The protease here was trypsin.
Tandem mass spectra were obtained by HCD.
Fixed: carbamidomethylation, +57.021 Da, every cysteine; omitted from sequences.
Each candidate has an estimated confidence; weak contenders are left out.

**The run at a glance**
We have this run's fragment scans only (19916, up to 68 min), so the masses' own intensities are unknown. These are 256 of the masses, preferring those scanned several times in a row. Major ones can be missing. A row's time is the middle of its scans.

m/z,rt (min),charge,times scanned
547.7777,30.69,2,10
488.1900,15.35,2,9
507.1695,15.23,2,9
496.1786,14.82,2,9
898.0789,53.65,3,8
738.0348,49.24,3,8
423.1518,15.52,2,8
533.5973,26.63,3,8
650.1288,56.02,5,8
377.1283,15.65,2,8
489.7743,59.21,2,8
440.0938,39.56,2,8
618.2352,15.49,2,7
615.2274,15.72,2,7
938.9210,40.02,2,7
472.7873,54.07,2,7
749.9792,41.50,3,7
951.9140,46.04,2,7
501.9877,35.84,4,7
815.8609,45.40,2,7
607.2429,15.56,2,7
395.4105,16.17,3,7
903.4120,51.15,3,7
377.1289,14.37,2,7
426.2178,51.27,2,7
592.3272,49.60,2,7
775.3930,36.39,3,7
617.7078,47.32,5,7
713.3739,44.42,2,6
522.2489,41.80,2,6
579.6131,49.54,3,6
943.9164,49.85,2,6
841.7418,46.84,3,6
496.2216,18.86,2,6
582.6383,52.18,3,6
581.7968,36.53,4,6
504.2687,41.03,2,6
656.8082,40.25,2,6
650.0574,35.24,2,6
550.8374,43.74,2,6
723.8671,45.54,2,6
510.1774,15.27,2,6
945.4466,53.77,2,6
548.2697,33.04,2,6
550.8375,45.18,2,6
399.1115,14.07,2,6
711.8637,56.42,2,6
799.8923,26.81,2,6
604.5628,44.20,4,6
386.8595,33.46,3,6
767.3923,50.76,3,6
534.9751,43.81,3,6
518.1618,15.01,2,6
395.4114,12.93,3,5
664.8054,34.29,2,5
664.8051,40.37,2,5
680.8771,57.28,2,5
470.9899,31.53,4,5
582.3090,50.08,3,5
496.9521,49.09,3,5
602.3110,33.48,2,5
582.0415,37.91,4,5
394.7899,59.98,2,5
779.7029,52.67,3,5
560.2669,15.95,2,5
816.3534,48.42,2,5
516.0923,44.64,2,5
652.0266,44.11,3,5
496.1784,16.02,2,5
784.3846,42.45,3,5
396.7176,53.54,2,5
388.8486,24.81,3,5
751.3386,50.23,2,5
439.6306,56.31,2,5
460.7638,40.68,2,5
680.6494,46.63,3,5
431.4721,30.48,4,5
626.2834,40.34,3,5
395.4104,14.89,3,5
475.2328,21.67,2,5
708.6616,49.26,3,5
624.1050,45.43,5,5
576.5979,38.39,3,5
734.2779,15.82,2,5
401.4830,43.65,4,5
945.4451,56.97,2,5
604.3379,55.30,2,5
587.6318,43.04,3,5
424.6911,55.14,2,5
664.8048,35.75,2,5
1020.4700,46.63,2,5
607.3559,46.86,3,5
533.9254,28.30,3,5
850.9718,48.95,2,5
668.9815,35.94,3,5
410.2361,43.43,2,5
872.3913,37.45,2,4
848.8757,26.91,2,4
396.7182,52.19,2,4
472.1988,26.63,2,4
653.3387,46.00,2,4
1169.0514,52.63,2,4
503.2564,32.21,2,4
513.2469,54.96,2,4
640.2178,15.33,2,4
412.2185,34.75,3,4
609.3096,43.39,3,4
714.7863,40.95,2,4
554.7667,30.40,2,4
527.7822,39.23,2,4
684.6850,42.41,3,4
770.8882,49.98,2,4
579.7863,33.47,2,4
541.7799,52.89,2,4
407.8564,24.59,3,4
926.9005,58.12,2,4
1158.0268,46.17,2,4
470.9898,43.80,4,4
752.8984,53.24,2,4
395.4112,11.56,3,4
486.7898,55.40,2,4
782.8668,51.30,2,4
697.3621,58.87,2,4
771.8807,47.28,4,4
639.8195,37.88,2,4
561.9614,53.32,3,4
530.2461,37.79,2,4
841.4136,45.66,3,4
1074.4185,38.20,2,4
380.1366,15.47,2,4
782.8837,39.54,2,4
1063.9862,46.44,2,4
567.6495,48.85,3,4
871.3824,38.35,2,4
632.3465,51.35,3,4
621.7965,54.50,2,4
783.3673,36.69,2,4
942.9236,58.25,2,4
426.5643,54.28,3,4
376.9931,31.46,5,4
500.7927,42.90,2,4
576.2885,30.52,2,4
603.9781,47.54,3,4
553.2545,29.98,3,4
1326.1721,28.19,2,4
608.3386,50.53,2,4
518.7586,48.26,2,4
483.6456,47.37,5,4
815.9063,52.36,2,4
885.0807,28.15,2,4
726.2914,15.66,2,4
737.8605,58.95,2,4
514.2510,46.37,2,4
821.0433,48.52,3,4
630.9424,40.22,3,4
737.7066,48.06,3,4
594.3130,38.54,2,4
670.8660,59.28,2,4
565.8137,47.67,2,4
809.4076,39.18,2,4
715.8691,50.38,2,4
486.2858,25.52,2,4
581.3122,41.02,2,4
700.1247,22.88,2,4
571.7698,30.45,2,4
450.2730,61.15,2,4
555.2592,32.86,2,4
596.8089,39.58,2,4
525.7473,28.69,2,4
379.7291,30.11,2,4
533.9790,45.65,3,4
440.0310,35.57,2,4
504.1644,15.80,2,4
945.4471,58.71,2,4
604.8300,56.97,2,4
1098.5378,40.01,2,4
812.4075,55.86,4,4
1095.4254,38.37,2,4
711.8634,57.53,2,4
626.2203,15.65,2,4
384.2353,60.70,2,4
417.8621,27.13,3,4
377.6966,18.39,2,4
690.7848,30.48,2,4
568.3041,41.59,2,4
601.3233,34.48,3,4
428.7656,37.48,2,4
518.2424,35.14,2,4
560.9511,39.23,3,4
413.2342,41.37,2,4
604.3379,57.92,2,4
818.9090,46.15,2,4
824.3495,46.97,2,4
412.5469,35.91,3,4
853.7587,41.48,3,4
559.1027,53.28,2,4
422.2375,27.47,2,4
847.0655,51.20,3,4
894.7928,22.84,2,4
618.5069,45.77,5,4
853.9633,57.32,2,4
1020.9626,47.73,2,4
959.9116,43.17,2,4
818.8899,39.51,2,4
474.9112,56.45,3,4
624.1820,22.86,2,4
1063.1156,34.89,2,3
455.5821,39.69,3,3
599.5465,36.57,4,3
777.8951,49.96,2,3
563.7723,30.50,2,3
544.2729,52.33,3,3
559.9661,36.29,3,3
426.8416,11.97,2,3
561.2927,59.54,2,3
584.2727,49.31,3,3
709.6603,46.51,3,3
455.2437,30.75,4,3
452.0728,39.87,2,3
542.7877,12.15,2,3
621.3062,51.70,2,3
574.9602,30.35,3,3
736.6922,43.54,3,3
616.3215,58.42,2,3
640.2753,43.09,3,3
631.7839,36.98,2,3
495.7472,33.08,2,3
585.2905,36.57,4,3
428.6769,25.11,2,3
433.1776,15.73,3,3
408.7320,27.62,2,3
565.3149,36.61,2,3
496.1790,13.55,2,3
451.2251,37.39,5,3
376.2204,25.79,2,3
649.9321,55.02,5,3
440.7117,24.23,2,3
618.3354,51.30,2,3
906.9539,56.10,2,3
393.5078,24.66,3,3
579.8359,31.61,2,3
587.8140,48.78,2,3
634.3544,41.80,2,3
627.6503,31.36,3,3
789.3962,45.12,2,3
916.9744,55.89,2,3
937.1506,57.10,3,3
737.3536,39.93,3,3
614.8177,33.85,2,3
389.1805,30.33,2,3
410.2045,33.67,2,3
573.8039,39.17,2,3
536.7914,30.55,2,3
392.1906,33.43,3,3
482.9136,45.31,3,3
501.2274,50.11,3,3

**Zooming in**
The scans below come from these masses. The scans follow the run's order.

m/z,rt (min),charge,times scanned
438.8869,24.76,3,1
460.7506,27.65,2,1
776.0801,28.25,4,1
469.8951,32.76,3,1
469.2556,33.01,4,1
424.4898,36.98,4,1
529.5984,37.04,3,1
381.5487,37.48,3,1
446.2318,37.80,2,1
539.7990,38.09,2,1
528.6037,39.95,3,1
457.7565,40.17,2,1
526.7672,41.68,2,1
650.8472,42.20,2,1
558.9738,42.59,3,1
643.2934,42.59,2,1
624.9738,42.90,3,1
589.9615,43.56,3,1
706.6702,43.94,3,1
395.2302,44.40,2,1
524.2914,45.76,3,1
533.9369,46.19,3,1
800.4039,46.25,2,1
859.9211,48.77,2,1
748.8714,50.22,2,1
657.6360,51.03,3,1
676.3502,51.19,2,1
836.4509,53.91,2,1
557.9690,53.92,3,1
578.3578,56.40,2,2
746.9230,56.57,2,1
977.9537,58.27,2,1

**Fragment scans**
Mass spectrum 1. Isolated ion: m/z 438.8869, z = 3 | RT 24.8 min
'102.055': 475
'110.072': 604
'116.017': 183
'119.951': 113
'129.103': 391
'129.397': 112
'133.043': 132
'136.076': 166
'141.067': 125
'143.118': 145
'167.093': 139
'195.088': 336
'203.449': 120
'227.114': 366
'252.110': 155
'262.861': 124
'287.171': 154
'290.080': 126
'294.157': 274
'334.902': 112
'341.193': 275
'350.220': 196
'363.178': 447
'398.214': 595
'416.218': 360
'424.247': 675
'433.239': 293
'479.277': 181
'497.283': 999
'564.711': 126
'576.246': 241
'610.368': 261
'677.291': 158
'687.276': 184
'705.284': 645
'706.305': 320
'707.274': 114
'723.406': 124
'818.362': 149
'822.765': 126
Shortlist:
1. KGTECEIVGHGK [almost certain, 99%]
Fragment assignments:
497.283 → y5
705.284 → b6
110.072 → imm(H)
398.214 → y4
102.055 → imm(E)
129.103 → y1-18
416.218 → b4
195.088 → int(GH)
341.193 → y3
294.157 → int(VGH)
610.368 → y6
576.246 → b5
687.276 → b6-18
677.291 → a6
252.110 → int(GHG)
287.171 → b3
818.362 → b7
167.093 → int(GH-28)
133.043 → imm(C(cam))
290.080 → int(EC)

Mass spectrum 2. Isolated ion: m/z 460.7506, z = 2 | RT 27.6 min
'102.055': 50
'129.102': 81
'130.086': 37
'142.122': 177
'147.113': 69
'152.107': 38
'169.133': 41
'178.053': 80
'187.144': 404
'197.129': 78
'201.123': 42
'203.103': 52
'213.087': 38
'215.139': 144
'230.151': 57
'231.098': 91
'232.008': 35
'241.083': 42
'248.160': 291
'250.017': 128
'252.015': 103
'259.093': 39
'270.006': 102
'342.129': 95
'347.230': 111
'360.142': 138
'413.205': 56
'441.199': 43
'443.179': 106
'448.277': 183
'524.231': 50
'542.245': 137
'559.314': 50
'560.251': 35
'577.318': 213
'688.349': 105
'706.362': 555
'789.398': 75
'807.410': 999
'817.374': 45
Shortlist:
1. ITEETVTK [almost certain, 99%]
Fragment assignments:
807.410 → y7
706.362 → y6
187.144 → a2
248.160 → y2
577.318 → y5
448.277 → y4
215.139 → b2
360.142 → int(TEE)
347.230 → y3
688.349 → y6-18
342.129 → int(TEE-18)
231.098 → int(TE)
129.102 → y1-18
197.129 → b2-18
789.398 → y7-18
147.113 → y1
230.151 → y2-18
203.103 → int(TE-28)
102.055 → imm(E)
559.314 → y5-18
241.083 → int(EE-18)
201.123 → int(TV)
259.093 → int(EE)
213.087 → int(TE-18)
130.086 → y1-17

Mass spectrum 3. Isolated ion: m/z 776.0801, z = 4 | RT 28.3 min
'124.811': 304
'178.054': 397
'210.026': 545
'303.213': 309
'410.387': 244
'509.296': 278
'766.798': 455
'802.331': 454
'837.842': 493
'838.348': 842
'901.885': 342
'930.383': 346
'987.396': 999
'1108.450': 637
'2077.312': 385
Shortlist:
1. VTCASAPAQGGGAGGGGAAASDAGDAAHCDDDRK [about even, 60%]
2. something else [about even, 40%]
Fragment assignments:
987.396 → y21(2+)
838.348 → y16(2+) isotope
1108.450 → y25(2+)
837.842 → y16(2+)
766.798 → y14(2+)
802.331 → y15(2+)
930.383 → y19(2+)
901.885 → y18(2+)
303.213 → y2

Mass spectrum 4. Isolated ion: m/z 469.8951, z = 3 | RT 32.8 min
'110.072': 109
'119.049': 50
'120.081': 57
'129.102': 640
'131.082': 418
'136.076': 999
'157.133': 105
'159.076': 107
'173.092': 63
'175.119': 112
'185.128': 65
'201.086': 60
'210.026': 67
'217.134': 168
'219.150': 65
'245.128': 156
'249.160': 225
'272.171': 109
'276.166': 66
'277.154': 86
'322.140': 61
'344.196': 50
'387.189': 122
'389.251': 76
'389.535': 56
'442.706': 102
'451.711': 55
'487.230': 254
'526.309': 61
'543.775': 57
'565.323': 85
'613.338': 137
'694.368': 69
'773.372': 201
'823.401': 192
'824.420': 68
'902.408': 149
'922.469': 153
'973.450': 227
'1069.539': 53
Shortlist:
1. SAYLAECSHITR [almost certain, 99%]
Fragment assignments:
136.076 → imm(Y)
131.082 → a2
487.230 → y8(2+)
973.450 → y8
249.160 → int(YL-28)
773.372 → y6
902.408 → y7
613.338 → y5
387.189 → y6(2+)
175.119 → y1
110.072 → imm(H)
159.076 → b2
157.133 → int(LA-28)
442.706 → y7-18(2+)
277.154 → int(YL)
389.251 → y3
276.166 → y2
185.128 → int(LA)
173.092 → int(AE-28)
322.140 → b3
526.309 → y4
201.086 → int(AE)
543.775 → y9(2+)
451.711 → y7(2+)

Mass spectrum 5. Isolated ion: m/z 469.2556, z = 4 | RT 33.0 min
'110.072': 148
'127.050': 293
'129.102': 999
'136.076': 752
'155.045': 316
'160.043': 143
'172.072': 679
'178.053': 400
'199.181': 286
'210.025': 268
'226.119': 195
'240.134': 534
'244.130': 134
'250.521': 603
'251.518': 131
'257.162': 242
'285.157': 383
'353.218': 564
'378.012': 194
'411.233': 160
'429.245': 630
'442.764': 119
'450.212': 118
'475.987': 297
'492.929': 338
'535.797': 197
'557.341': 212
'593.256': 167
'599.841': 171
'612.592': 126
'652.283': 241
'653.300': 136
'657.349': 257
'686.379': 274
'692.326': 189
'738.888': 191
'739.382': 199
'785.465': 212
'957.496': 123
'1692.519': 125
Shortlist:
1. GNLIYDKGEVVEKPQGK [almost certain, 99%]
Fragment assignments:
129.102 → y1-18
136.076 → imm(Y)
172.072 → b2
429.245 → y4
285.157 → b3
492.929 → y13(3+)
155.045 → b2-17
686.379 → y6
657.349 → y12(2+)
257.162 → a3
557.341 → y5
535.797 → y10(2+)
226.119 → int(PQ)
738.888 → y13(2+)
599.841 → y11(2+)
411.233 → y4-18
244.130 → int(DK)
442.764 → y8(2+)

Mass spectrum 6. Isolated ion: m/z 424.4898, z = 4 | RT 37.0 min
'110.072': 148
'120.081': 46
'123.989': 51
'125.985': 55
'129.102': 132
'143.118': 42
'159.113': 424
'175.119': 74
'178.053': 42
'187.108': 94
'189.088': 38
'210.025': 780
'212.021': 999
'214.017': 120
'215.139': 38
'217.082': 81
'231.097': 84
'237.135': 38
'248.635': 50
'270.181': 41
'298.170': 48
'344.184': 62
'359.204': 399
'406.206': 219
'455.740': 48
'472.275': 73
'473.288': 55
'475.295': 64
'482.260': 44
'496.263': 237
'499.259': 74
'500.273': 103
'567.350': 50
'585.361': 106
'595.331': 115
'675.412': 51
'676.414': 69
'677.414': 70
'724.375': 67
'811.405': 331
Shortlist:
1. IKTELISVSEVHPSR [almost certain, 99%]
Fragment assignments:
359.204 → y3
811.405 → y7
496.263 → y4
406.206 → y7(2+)
110.072 → imm(H)
595.331 → y5
585.361 → b5
499.259 → y9(2+)
175.119 → y1
472.275 → b4
724.375 → y6
344.184 → int(TEL)
248.635 → y4(2+)
567.350 → b5-18
298.170 → y5(2+)
455.740 → y8(2+)

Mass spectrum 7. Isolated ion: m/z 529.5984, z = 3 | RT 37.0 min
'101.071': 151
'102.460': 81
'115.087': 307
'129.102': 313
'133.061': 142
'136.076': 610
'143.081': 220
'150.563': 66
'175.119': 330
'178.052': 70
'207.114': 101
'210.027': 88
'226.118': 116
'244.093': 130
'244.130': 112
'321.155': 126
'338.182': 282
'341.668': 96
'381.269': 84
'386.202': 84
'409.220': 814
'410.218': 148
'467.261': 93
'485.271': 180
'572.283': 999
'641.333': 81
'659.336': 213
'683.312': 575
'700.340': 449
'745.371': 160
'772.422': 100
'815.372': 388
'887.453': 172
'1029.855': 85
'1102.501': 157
Shortlist:
1. AADKVSSLDQYAYR [almost certain, 99%]
Fragment assignments:
572.283 → y4
409.220 → y3
136.076 → imm(Y)
683.312 → y5-17
700.340 → y5
815.372 → y6
175.119 → y1
115.087 → a2
338.182 → y2
143.081 → b2
659.336 → b7
485.271 → b5
887.453 → b9
1102.501 → y9
101.071 → imm(Q)
244.093 → int(DQ)
321.155 → y2-17
244.130 → int(DK)
772.422 → b8
467.261 → b5-18
386.202 → b4
641.333 → b7-18

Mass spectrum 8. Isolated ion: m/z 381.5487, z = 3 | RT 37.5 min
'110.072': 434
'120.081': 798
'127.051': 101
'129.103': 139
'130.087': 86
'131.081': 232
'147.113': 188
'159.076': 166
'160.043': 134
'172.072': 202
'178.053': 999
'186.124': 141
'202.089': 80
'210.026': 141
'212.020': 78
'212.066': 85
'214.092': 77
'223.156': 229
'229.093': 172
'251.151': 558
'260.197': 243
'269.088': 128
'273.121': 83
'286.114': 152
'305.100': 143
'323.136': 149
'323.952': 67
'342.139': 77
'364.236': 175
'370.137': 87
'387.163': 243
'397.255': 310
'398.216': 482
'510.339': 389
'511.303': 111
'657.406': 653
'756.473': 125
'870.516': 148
Shortlist:
1. TGNNVFLHIK [almost certain, 99%]
Fragment assignments:
120.081 → imm(F)
657.406 → y5
251.151 → int(LH)
398.216 → int(FLH)
110.072 → imm(H)
510.339 → y4
397.255 → y3
387.163 → b4
260.197 → y2
131.081 → a2
223.156 → int(LH-28)
172.072 → int(GN)
147.113 → y1
364.236 → int(LHI)
229.093 → int(NN)
159.076 → b2
286.114 → int(GNN)
870.516 → y7
129.103 → y1-18
756.473 → y6
511.303 → int(FLHI)
370.137 → b4-17
130.087 → y1-17
273.121 → b3

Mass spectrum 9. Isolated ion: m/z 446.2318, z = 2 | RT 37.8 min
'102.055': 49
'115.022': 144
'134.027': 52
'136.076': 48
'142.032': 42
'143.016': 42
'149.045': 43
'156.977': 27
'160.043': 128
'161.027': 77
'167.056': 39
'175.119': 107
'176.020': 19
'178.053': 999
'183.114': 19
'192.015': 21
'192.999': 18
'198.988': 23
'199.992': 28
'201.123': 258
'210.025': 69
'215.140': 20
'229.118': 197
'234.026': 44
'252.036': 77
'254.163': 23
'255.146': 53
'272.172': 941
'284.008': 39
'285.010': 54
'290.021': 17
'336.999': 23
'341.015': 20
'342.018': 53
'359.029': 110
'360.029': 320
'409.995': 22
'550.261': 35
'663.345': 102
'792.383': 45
Shortlist:
1. VELYDPR [highly likely, 95%]
Fragment assignments:
272.172 → y2
201.123 → a2
229.118 → b2
175.119 → y1
663.345 → y5
255.146 → y2-17
102.055 → imm(E)
136.076 → imm(Y)
792.383 → y6
550.261 → y4
254.163 → y2-18

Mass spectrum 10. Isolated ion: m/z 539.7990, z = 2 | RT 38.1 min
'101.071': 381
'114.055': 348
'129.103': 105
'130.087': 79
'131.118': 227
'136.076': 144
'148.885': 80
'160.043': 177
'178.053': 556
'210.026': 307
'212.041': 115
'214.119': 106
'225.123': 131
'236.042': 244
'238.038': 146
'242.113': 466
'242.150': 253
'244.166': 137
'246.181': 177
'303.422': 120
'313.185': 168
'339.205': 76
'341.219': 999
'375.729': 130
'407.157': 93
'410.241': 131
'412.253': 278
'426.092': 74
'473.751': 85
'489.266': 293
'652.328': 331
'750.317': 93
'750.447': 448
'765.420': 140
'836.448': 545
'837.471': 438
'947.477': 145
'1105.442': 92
Shortlist:
1. (+42.01)-AQSPAAVAPPK [almost certain, 99%]
Fragment assignments:
341.219 → y3
242.113 → b2
750.447 → y8
101.071 → imm(Q)
114.055 → b1
412.253 → y4
244.166 → y2
410.241 → y9-18(2+)
375.729 → y8(2+)
214.119 → a2
129.103 → y1-18
130.087 → y1-17
339.205 → int(PAAV)
Probable co-eluting peptide: IQALYGGEVK, charge 2, m/z 539.30; its peaks: b2 242.150, y2 246.181, b3 313.185, y5 489.266, y6 652.328, y8 836.448

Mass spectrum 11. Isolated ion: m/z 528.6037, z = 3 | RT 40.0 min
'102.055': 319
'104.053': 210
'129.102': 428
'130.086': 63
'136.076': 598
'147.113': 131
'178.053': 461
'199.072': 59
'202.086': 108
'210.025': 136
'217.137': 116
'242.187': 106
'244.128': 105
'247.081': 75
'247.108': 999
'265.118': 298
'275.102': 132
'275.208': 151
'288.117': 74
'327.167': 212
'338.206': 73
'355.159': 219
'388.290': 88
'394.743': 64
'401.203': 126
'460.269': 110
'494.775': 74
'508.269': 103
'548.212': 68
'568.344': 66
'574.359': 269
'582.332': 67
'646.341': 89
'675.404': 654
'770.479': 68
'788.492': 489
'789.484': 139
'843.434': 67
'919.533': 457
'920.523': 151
Shortlist:
1. EYESGVMLTGELKK [almost certain, 99%]
Fragment assignments:
675.404 → y6
136.076 → imm(Y)
788.492 → y7
919.533 → y8
129.102 → y1-18
102.055 → a1
265.118 → a2
574.359 → y5
104.053 → imm(M)
275.208 → y2
275.102 → b2-18
147.113 → y1
401.203 → int(LTGE)
460.269 → y8(2+)
242.187 → int(LK)
244.128 → int(SGV)
646.341 → y12(2+)
388.290 → y3
288.117 → int(TGE)
338.206 → y6(2+)
770.479 → y7-18
394.743 → y7(2+)
130.086 → y1-17

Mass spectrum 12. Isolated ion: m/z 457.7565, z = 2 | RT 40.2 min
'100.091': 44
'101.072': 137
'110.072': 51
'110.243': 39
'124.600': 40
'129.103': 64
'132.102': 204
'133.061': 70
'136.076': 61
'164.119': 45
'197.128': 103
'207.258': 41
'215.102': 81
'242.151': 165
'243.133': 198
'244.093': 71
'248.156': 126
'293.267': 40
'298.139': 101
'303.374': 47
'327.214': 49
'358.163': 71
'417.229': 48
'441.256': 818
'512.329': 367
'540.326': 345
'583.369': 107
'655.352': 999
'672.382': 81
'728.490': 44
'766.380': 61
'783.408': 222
Shortlist:
1. RGLNVDQL [almost certain, 99%]
Fragment assignments:
655.352 → b6
441.256 → b4
512.329 → a5
540.326 → b5
783.408 → b7
132.102 → y1
243.133 → y2-17
242.151 → y2-18
101.072 → imm(Q)
215.102 → int(VD)
358.163 → y3-17
244.093 → int(DQ)
766.380 → b7-17
327.214 → b3

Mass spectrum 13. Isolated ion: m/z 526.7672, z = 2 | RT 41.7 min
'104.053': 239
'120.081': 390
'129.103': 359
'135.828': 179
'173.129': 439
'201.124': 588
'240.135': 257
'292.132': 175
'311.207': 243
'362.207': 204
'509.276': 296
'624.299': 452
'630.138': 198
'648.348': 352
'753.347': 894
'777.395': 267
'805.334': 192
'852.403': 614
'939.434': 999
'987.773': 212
Shortlist:
1. LSVEDFSQK [almost certain, 99%]
Fragment assignments:
939.434 → y8
753.347 → y6
852.403 → y7
201.124 → b2
624.299 → y5
173.129 → a2
120.081 → imm(F)
129.103 → y1-18
509.276 → y4
362.207 → y3

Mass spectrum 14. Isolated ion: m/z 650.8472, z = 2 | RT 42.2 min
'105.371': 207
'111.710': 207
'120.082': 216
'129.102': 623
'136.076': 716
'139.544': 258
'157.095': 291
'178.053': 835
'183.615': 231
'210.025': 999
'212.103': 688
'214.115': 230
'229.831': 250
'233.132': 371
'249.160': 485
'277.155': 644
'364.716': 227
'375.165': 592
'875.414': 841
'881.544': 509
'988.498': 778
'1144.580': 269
Shortlist:
1. GVGVINQLDETR [highly likely, 90%]
Fragment assignments:
875.414 → y7
988.498 → y8
129.102 → a2
157.095 → b2
1144.580 → y10
214.115 → b3

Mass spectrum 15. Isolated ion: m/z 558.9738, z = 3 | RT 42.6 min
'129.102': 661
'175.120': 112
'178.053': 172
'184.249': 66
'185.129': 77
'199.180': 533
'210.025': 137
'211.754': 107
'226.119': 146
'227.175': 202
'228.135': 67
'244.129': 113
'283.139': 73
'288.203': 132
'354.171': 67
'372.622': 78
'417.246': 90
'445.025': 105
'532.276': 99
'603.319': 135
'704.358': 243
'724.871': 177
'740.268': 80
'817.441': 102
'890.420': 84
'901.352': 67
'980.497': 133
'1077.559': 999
Shortlist:
1. ILAGDKPYITADELR [almost certain, 99%]
Fragment assignments:
1077.559 → y9
199.180 → a2
704.358 → y6
227.175 → b2
724.871 → y13(2+)
980.497 → y8
288.203 → y2
244.129 → int(DK)
175.120 → y1
817.441 → y7
532.276 → y4
417.246 → y3
185.129 → int(LA)

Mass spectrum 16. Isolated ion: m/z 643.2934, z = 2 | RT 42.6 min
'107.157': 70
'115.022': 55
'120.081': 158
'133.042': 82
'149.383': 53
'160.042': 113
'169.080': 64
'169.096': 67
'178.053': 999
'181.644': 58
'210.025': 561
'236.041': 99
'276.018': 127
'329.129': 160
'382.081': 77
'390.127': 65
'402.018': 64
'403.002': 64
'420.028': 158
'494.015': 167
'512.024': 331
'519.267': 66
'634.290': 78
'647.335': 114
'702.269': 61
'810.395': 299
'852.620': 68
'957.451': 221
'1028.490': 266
Shortlist:
1. CPAFYQNMVR [almost certain, 99%]
Fragment assignments:
810.395 → y6
1028.490 → y8
957.451 → y7
329.129 → b3
120.081 → imm(F)
647.335 → y5
133.042 → a1
634.290 → parent-18(2+)
519.267 → y4

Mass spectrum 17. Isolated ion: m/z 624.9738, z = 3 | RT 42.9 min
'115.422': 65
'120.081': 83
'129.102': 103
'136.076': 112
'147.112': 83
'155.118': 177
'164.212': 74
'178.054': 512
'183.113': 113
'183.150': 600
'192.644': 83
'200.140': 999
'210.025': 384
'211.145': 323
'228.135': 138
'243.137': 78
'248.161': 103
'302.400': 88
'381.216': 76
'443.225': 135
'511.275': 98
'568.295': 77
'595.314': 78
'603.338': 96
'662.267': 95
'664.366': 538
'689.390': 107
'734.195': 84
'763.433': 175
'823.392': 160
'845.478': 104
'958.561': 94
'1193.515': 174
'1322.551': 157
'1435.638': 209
Shortlist:
1. NIPIIEDDDDDEKITK [highly likely, 90%]
Fragment assignments:
200.140 → a2
1435.638 → y12
1193.515 → y10
823.392 → y14(2+)
1322.551 → y11
228.135 → b2
129.102 → y1-18
248.161 → y2
147.112 → y1
568.295 → int(PIIED)

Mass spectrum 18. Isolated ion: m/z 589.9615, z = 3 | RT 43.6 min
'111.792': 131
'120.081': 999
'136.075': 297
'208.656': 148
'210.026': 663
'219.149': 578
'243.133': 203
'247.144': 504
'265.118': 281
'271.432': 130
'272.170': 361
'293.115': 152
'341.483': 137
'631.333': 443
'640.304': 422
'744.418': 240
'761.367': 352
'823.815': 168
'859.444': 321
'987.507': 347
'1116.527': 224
Shortlist:
1. VFLEYEQDLCAKPR [almost certain, 99%]
Fragment assignments:
120.081 → imm(F)
219.149 → a2
247.144 → b2
631.333 → y5
640.304 → y10(2+)
272.170 → y2
761.367 → y12(2+)
987.507 → y8
859.444 → y7
136.075 → imm(Y)
265.118 → int(EY-28)
744.418 → y6
1116.527 → y9
243.133 → int(LE)
293.115 → int(EY)

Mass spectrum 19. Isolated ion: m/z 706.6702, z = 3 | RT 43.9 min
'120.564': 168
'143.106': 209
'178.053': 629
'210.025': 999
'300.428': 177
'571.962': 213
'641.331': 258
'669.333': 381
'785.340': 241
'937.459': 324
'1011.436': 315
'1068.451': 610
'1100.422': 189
Shortlist:
1. HAVTM(+15.99)LPGGGIGPECMGYVR [highly likely, 90%]
Fragment assignments:
1068.451 → y9
669.333 → b6
937.459 → b10
1011.436 → y8
785.340 → y6

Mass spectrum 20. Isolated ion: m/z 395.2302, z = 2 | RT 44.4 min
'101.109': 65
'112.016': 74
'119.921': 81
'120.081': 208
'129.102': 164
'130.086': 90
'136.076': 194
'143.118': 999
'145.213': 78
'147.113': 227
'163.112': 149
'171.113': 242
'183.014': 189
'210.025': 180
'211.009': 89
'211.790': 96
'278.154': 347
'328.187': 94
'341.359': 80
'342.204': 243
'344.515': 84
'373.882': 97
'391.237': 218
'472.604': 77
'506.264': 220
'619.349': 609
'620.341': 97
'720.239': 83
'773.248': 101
Shortlist:
1. AVLDIMK [highly likely, 90%]
Fragment assignments:
143.118 → a2
619.349 → y5
278.154 → y2
342.204 → int(LDI)
171.113 → b2
147.113 → y1
506.264 → y4
391.237 → y3
129.102 → y1-18
328.187 → int(VLD)
130.086 → y1-17
101.109 → imm(K)

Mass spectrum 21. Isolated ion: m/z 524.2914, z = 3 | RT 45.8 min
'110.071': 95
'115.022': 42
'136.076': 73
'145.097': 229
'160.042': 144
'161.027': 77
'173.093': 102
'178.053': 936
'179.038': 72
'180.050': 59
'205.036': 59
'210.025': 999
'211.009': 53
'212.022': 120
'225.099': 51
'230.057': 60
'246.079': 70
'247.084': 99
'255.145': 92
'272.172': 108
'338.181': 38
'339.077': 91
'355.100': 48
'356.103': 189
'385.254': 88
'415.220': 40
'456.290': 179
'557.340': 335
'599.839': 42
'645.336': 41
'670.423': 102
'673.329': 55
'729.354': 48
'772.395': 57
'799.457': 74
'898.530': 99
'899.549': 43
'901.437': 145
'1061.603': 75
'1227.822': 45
Shortlist:
1. TALSHYVEITALPR [almost certain, 99%]
Fragment assignments:
557.340 → y5
145.097 → a2
456.290 → y4
901.437 → b8
272.172 → y2
173.093 → b2
670.423 → y6
898.530 → y8
110.071 → imm(H)
255.145 → y2-17
385.254 → y3
1061.603 → y9
799.457 → y7
136.076 → imm(Y)
772.395 → b7
673.329 → b6
599.839 → y10(2+)
645.336 → a6
415.220 → int(EITA)
338.181 → int(LSH)

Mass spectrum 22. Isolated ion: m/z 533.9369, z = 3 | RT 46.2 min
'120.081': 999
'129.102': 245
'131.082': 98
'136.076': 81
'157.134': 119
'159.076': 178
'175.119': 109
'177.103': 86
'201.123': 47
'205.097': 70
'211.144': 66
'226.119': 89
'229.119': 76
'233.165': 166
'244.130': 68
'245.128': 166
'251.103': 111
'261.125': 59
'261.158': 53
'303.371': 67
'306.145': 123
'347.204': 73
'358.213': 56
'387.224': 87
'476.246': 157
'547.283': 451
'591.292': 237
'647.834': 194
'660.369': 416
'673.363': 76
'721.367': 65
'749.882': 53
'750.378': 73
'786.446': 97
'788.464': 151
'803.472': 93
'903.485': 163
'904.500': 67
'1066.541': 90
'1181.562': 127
Shortlist:
1. TGFIDYDKLAETAR [almost certain, 99%]
Fragment assignments:
120.081 → imm(F)
547.283 → y5
660.369 → y6
591.292 → y10(2+)
647.834 → y11(2+)
159.076 → b2
233.165 → int(FI-28)
903.485 → y8
476.246 → y4
788.464 → y7
1181.562 → y10
306.145 → b3
175.119 → y1
131.082 → a2
1066.541 → y9
177.103 → int(GF-28)
136.076 → imm(Y)
229.119 → int(ID)
347.204 → y3
750.378 → y13(2+) isotope
205.097 → int(GF)
244.130 → int(DK)
721.367 → y12(2+)
261.158 → int(FI)
749.882 → y13(2+)
201.123 → int(ID-28)

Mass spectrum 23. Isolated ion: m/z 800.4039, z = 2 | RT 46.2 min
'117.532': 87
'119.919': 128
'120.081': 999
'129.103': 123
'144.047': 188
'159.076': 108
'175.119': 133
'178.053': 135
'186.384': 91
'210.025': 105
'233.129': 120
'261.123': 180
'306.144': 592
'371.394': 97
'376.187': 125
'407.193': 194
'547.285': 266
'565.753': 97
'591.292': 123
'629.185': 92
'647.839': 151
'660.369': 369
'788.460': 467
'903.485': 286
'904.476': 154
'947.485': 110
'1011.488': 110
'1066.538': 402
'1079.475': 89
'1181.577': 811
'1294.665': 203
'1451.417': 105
Same neutral mass as scan 22, at another charge and at about the same time. Recurring here: that scan's y5, y6, y7, y8, y9, y10, y10(2+) and y11(2+).
Shortlist:
1. TGFIDYDKLAETAR [almost certain, 99%]
Fragment assignments:
120.081 → imm(F)
1181.577 → y10
306.144 → b3
788.460 → y7
1066.538 → y9
660.369 → y6
903.485 → y8
547.285 → y5
1294.665 → y11
407.193 → int(YDK)
647.839 → y11(2+)
175.119 → y1
376.187 → int(FID)
591.292 → y10(2+)
159.076 → b2

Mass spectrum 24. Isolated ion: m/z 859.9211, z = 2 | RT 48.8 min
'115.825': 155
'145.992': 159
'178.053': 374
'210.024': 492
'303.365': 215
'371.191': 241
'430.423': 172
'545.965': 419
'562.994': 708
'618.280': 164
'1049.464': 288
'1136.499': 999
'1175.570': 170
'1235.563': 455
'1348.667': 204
Shortlist:
1. ELGALVSCSALAGDAER [highly likely, 90%]
Fragment assignments:
1136.499 → y11
1235.563 → y12
1049.464 → y10
371.191 → b4
618.280 → y6

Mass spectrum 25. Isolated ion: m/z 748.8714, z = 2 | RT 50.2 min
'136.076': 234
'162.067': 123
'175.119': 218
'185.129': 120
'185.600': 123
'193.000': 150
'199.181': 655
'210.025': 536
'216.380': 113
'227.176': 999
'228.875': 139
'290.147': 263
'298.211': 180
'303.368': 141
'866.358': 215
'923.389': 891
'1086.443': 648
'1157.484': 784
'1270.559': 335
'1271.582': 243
Shortlist:
1. LLLAYGGQEFDDR [almost certain, 99%]
Fragment assignments:
227.176 → b2
923.389 → y8
1157.484 → y10
199.181 → a2
1086.443 → y9
1270.559 → y11
290.147 → y2
136.076 → imm(Y)
175.119 → y1
866.358 → y7
298.211 → int(LLA)
185.129 → int(LA)

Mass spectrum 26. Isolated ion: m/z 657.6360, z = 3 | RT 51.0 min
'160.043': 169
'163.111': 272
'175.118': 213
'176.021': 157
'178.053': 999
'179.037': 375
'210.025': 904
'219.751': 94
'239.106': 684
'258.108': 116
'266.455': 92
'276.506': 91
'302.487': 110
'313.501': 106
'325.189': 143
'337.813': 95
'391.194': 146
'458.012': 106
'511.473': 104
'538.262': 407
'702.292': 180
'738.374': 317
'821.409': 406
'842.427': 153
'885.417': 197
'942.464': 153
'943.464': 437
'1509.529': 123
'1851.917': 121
Shortlist:
1. QDLGQCPSTVM(+15.99)SLFTDR [highly likely, 90%]
Fragment assignments:
538.262 → y4
738.374 → y6
175.118 → y1
885.417 → y7
702.292 → b6
391.194 → y3

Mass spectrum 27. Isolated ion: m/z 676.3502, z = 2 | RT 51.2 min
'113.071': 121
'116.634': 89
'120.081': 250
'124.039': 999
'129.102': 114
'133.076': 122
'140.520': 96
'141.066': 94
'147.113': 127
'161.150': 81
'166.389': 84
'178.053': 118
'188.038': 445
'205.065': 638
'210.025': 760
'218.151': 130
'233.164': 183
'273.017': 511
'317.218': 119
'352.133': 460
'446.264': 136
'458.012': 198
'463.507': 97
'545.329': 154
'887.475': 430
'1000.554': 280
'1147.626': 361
Shortlist:
1. GM(+15.99)FIDNIVEVAK [almost certain, 99%]
Fragment assignments:
205.065 → b2
352.133 → b3
887.475 → y8
1147.626 → y10
1000.554 → y9
120.081 → imm(F)
545.329 → y5
446.264 → y4
218.151 → y2
147.113 → y1
317.218 → y3
129.102 → y1-18
141.066 → b2-64

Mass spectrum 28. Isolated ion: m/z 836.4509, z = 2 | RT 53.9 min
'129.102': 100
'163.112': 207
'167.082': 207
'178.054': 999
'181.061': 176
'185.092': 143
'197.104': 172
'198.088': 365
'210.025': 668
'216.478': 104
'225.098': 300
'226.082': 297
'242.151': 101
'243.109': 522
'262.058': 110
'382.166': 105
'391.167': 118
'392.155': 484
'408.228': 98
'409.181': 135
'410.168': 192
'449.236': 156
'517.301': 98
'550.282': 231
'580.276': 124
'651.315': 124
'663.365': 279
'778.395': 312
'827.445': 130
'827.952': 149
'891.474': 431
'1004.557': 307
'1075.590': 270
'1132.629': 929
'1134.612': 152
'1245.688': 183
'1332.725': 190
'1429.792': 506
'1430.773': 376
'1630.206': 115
Shortlist:
1. QNPSIGAIIDLTNTSK [almost certain, 99%]
Fragment assignments:
1132.629 → y11
243.109 → b2
1429.792 → y14
891.474 → y8
778.395 → y7
1004.557 → y9
225.098 → b2-18
226.082 → b2-17
663.365 → y6
1075.590 → y10
550.282 → y5
167.082 → int(PS-18)
410.168 → b4-17
1332.725 → y13
1245.688 → y12
449.236 → y4
827.952 → parent-17(2+)
185.092 → int(PS)
409.181 → b4-18
827.445 → parent-18(2+)
580.276 → b6-17
651.315 → b7-17
242.151 → int(IGA)
129.102 → y1-18

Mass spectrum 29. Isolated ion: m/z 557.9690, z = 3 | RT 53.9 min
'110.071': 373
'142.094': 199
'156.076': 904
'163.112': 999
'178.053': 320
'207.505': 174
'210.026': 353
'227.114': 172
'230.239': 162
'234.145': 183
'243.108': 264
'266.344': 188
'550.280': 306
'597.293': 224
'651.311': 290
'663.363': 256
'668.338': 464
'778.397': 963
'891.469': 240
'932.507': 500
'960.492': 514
Same neutral mass as scan 28, in a different charge state and at about the same time. The peaks in common include scan 28's b2, y5, y6, y7 and y8.
Shortlist:
1. QNPSIGAIIDLTNTSK [almost certain, 99%]
Fragment assignments:
778.397 → y7
668.338 → b7
550.280 → y5
651.311 → b7-17
243.108 → b2
663.363 → y6
891.469 → y8
597.293 → b6
234.145 → y2

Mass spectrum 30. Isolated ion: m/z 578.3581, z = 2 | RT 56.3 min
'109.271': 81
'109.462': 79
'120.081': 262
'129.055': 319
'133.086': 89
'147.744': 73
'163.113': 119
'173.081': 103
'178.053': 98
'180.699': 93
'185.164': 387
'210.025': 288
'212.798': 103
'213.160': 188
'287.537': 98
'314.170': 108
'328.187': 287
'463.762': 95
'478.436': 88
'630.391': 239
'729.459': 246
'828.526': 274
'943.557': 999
Shortlist:
1. IVDVVTQLLR [highly likely, 90%]
Fragment assignments:
943.557 → y8
185.164 → a2
328.187 → b3
828.526 → y7
729.459 → y6
630.391 → y5
213.160 → b2
314.170 → int(VDV)
463.762 → y8-17(2+)

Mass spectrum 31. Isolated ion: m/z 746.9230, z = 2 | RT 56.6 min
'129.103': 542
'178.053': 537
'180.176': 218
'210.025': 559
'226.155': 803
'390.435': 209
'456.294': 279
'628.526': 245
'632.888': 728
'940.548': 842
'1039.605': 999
Shortlist:
1. (+42.01)-ADPKVEEILAPLR [highly likely, 90%]
Fragment assignments:
1039.605 → y9
940.548 → y8
226.155 → int(PK)
632.888 → y11(2+)
456.294 → y4

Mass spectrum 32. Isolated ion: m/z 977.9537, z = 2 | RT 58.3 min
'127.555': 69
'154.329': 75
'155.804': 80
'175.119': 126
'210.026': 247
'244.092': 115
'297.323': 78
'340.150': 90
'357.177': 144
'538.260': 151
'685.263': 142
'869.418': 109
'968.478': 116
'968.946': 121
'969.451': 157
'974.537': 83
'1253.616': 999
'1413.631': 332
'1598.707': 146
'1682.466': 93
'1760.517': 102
Compared with scan 26, the neutral mass is about 15.99 Da lighter. Recurring here: scan 26's y1 and y4. Moved by the same mass: that scan's y7 to 869.418.
Shortlist:
1. QDLGQCPSTVMSLFTDR [almost certain, 99%]
Fragment assignments:
1253.616 → y11
1413.631 → y12
969.451 → parent-17(2+)
538.260 → y4
1598.707 → y14
357.177 → b3
685.263 → b6-17
175.119 → y1
968.946 → parent-18(2+)
968.478 → y8
244.092 → b2
869.418 → y7
340.150 → b3-17

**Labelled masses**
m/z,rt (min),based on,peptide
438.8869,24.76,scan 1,KGTECEIVGHGK
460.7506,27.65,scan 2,ITEETVTK
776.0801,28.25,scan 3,VTCASAPAQGGGAGGGGAAASDAGDAAHCDDDRK (uncertain)
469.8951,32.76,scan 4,SAYLAECSHITR
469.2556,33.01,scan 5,GNLIYDKGEVVEKPQGK
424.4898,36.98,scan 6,IKTELISVSEVHPSR
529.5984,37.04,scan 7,AADKVSSLDQYAYR
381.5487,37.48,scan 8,TGNNVFLHIK
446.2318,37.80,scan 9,VELYDPR
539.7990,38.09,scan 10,(+42.01)-AQSPAAVAPPK
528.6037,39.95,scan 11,EYESGVMLTGELKK
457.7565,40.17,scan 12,RGLNVDQL
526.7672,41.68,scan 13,LSVEDFSQK
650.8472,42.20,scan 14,GVGVINQLDETR
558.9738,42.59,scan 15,ILAGDKPYITADELR
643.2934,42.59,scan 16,CPAFYQNMVR
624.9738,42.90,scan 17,NIPIIEDDDDDEKITK
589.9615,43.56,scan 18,VFLEYEQDLCAKPR
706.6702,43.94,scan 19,HAVTM(+15.99)LPGGGIGPECMGYVR
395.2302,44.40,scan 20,AVLDIMK
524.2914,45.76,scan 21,TALSHYVEITALPR
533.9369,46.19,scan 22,TGFIDYDKLAETAR
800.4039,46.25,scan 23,TGFIDYDKLAETAR
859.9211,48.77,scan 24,ELGALVSCSALAGDAER
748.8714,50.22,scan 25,LLLAYGGQEFDDR
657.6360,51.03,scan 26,QDLGQCPSTVM(+15.99)SLFTDR
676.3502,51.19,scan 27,GM(+15.99)FIDNIVEVAK
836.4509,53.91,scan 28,QNPSIGAIIDLTNTSK
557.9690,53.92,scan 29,QNPSIGAIIDLTNTSK
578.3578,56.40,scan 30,IVDVVTQLLR
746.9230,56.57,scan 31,(+42.01)-ADPKVEEILAPLR
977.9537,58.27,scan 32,QDLGQCPSTVMSLFTDR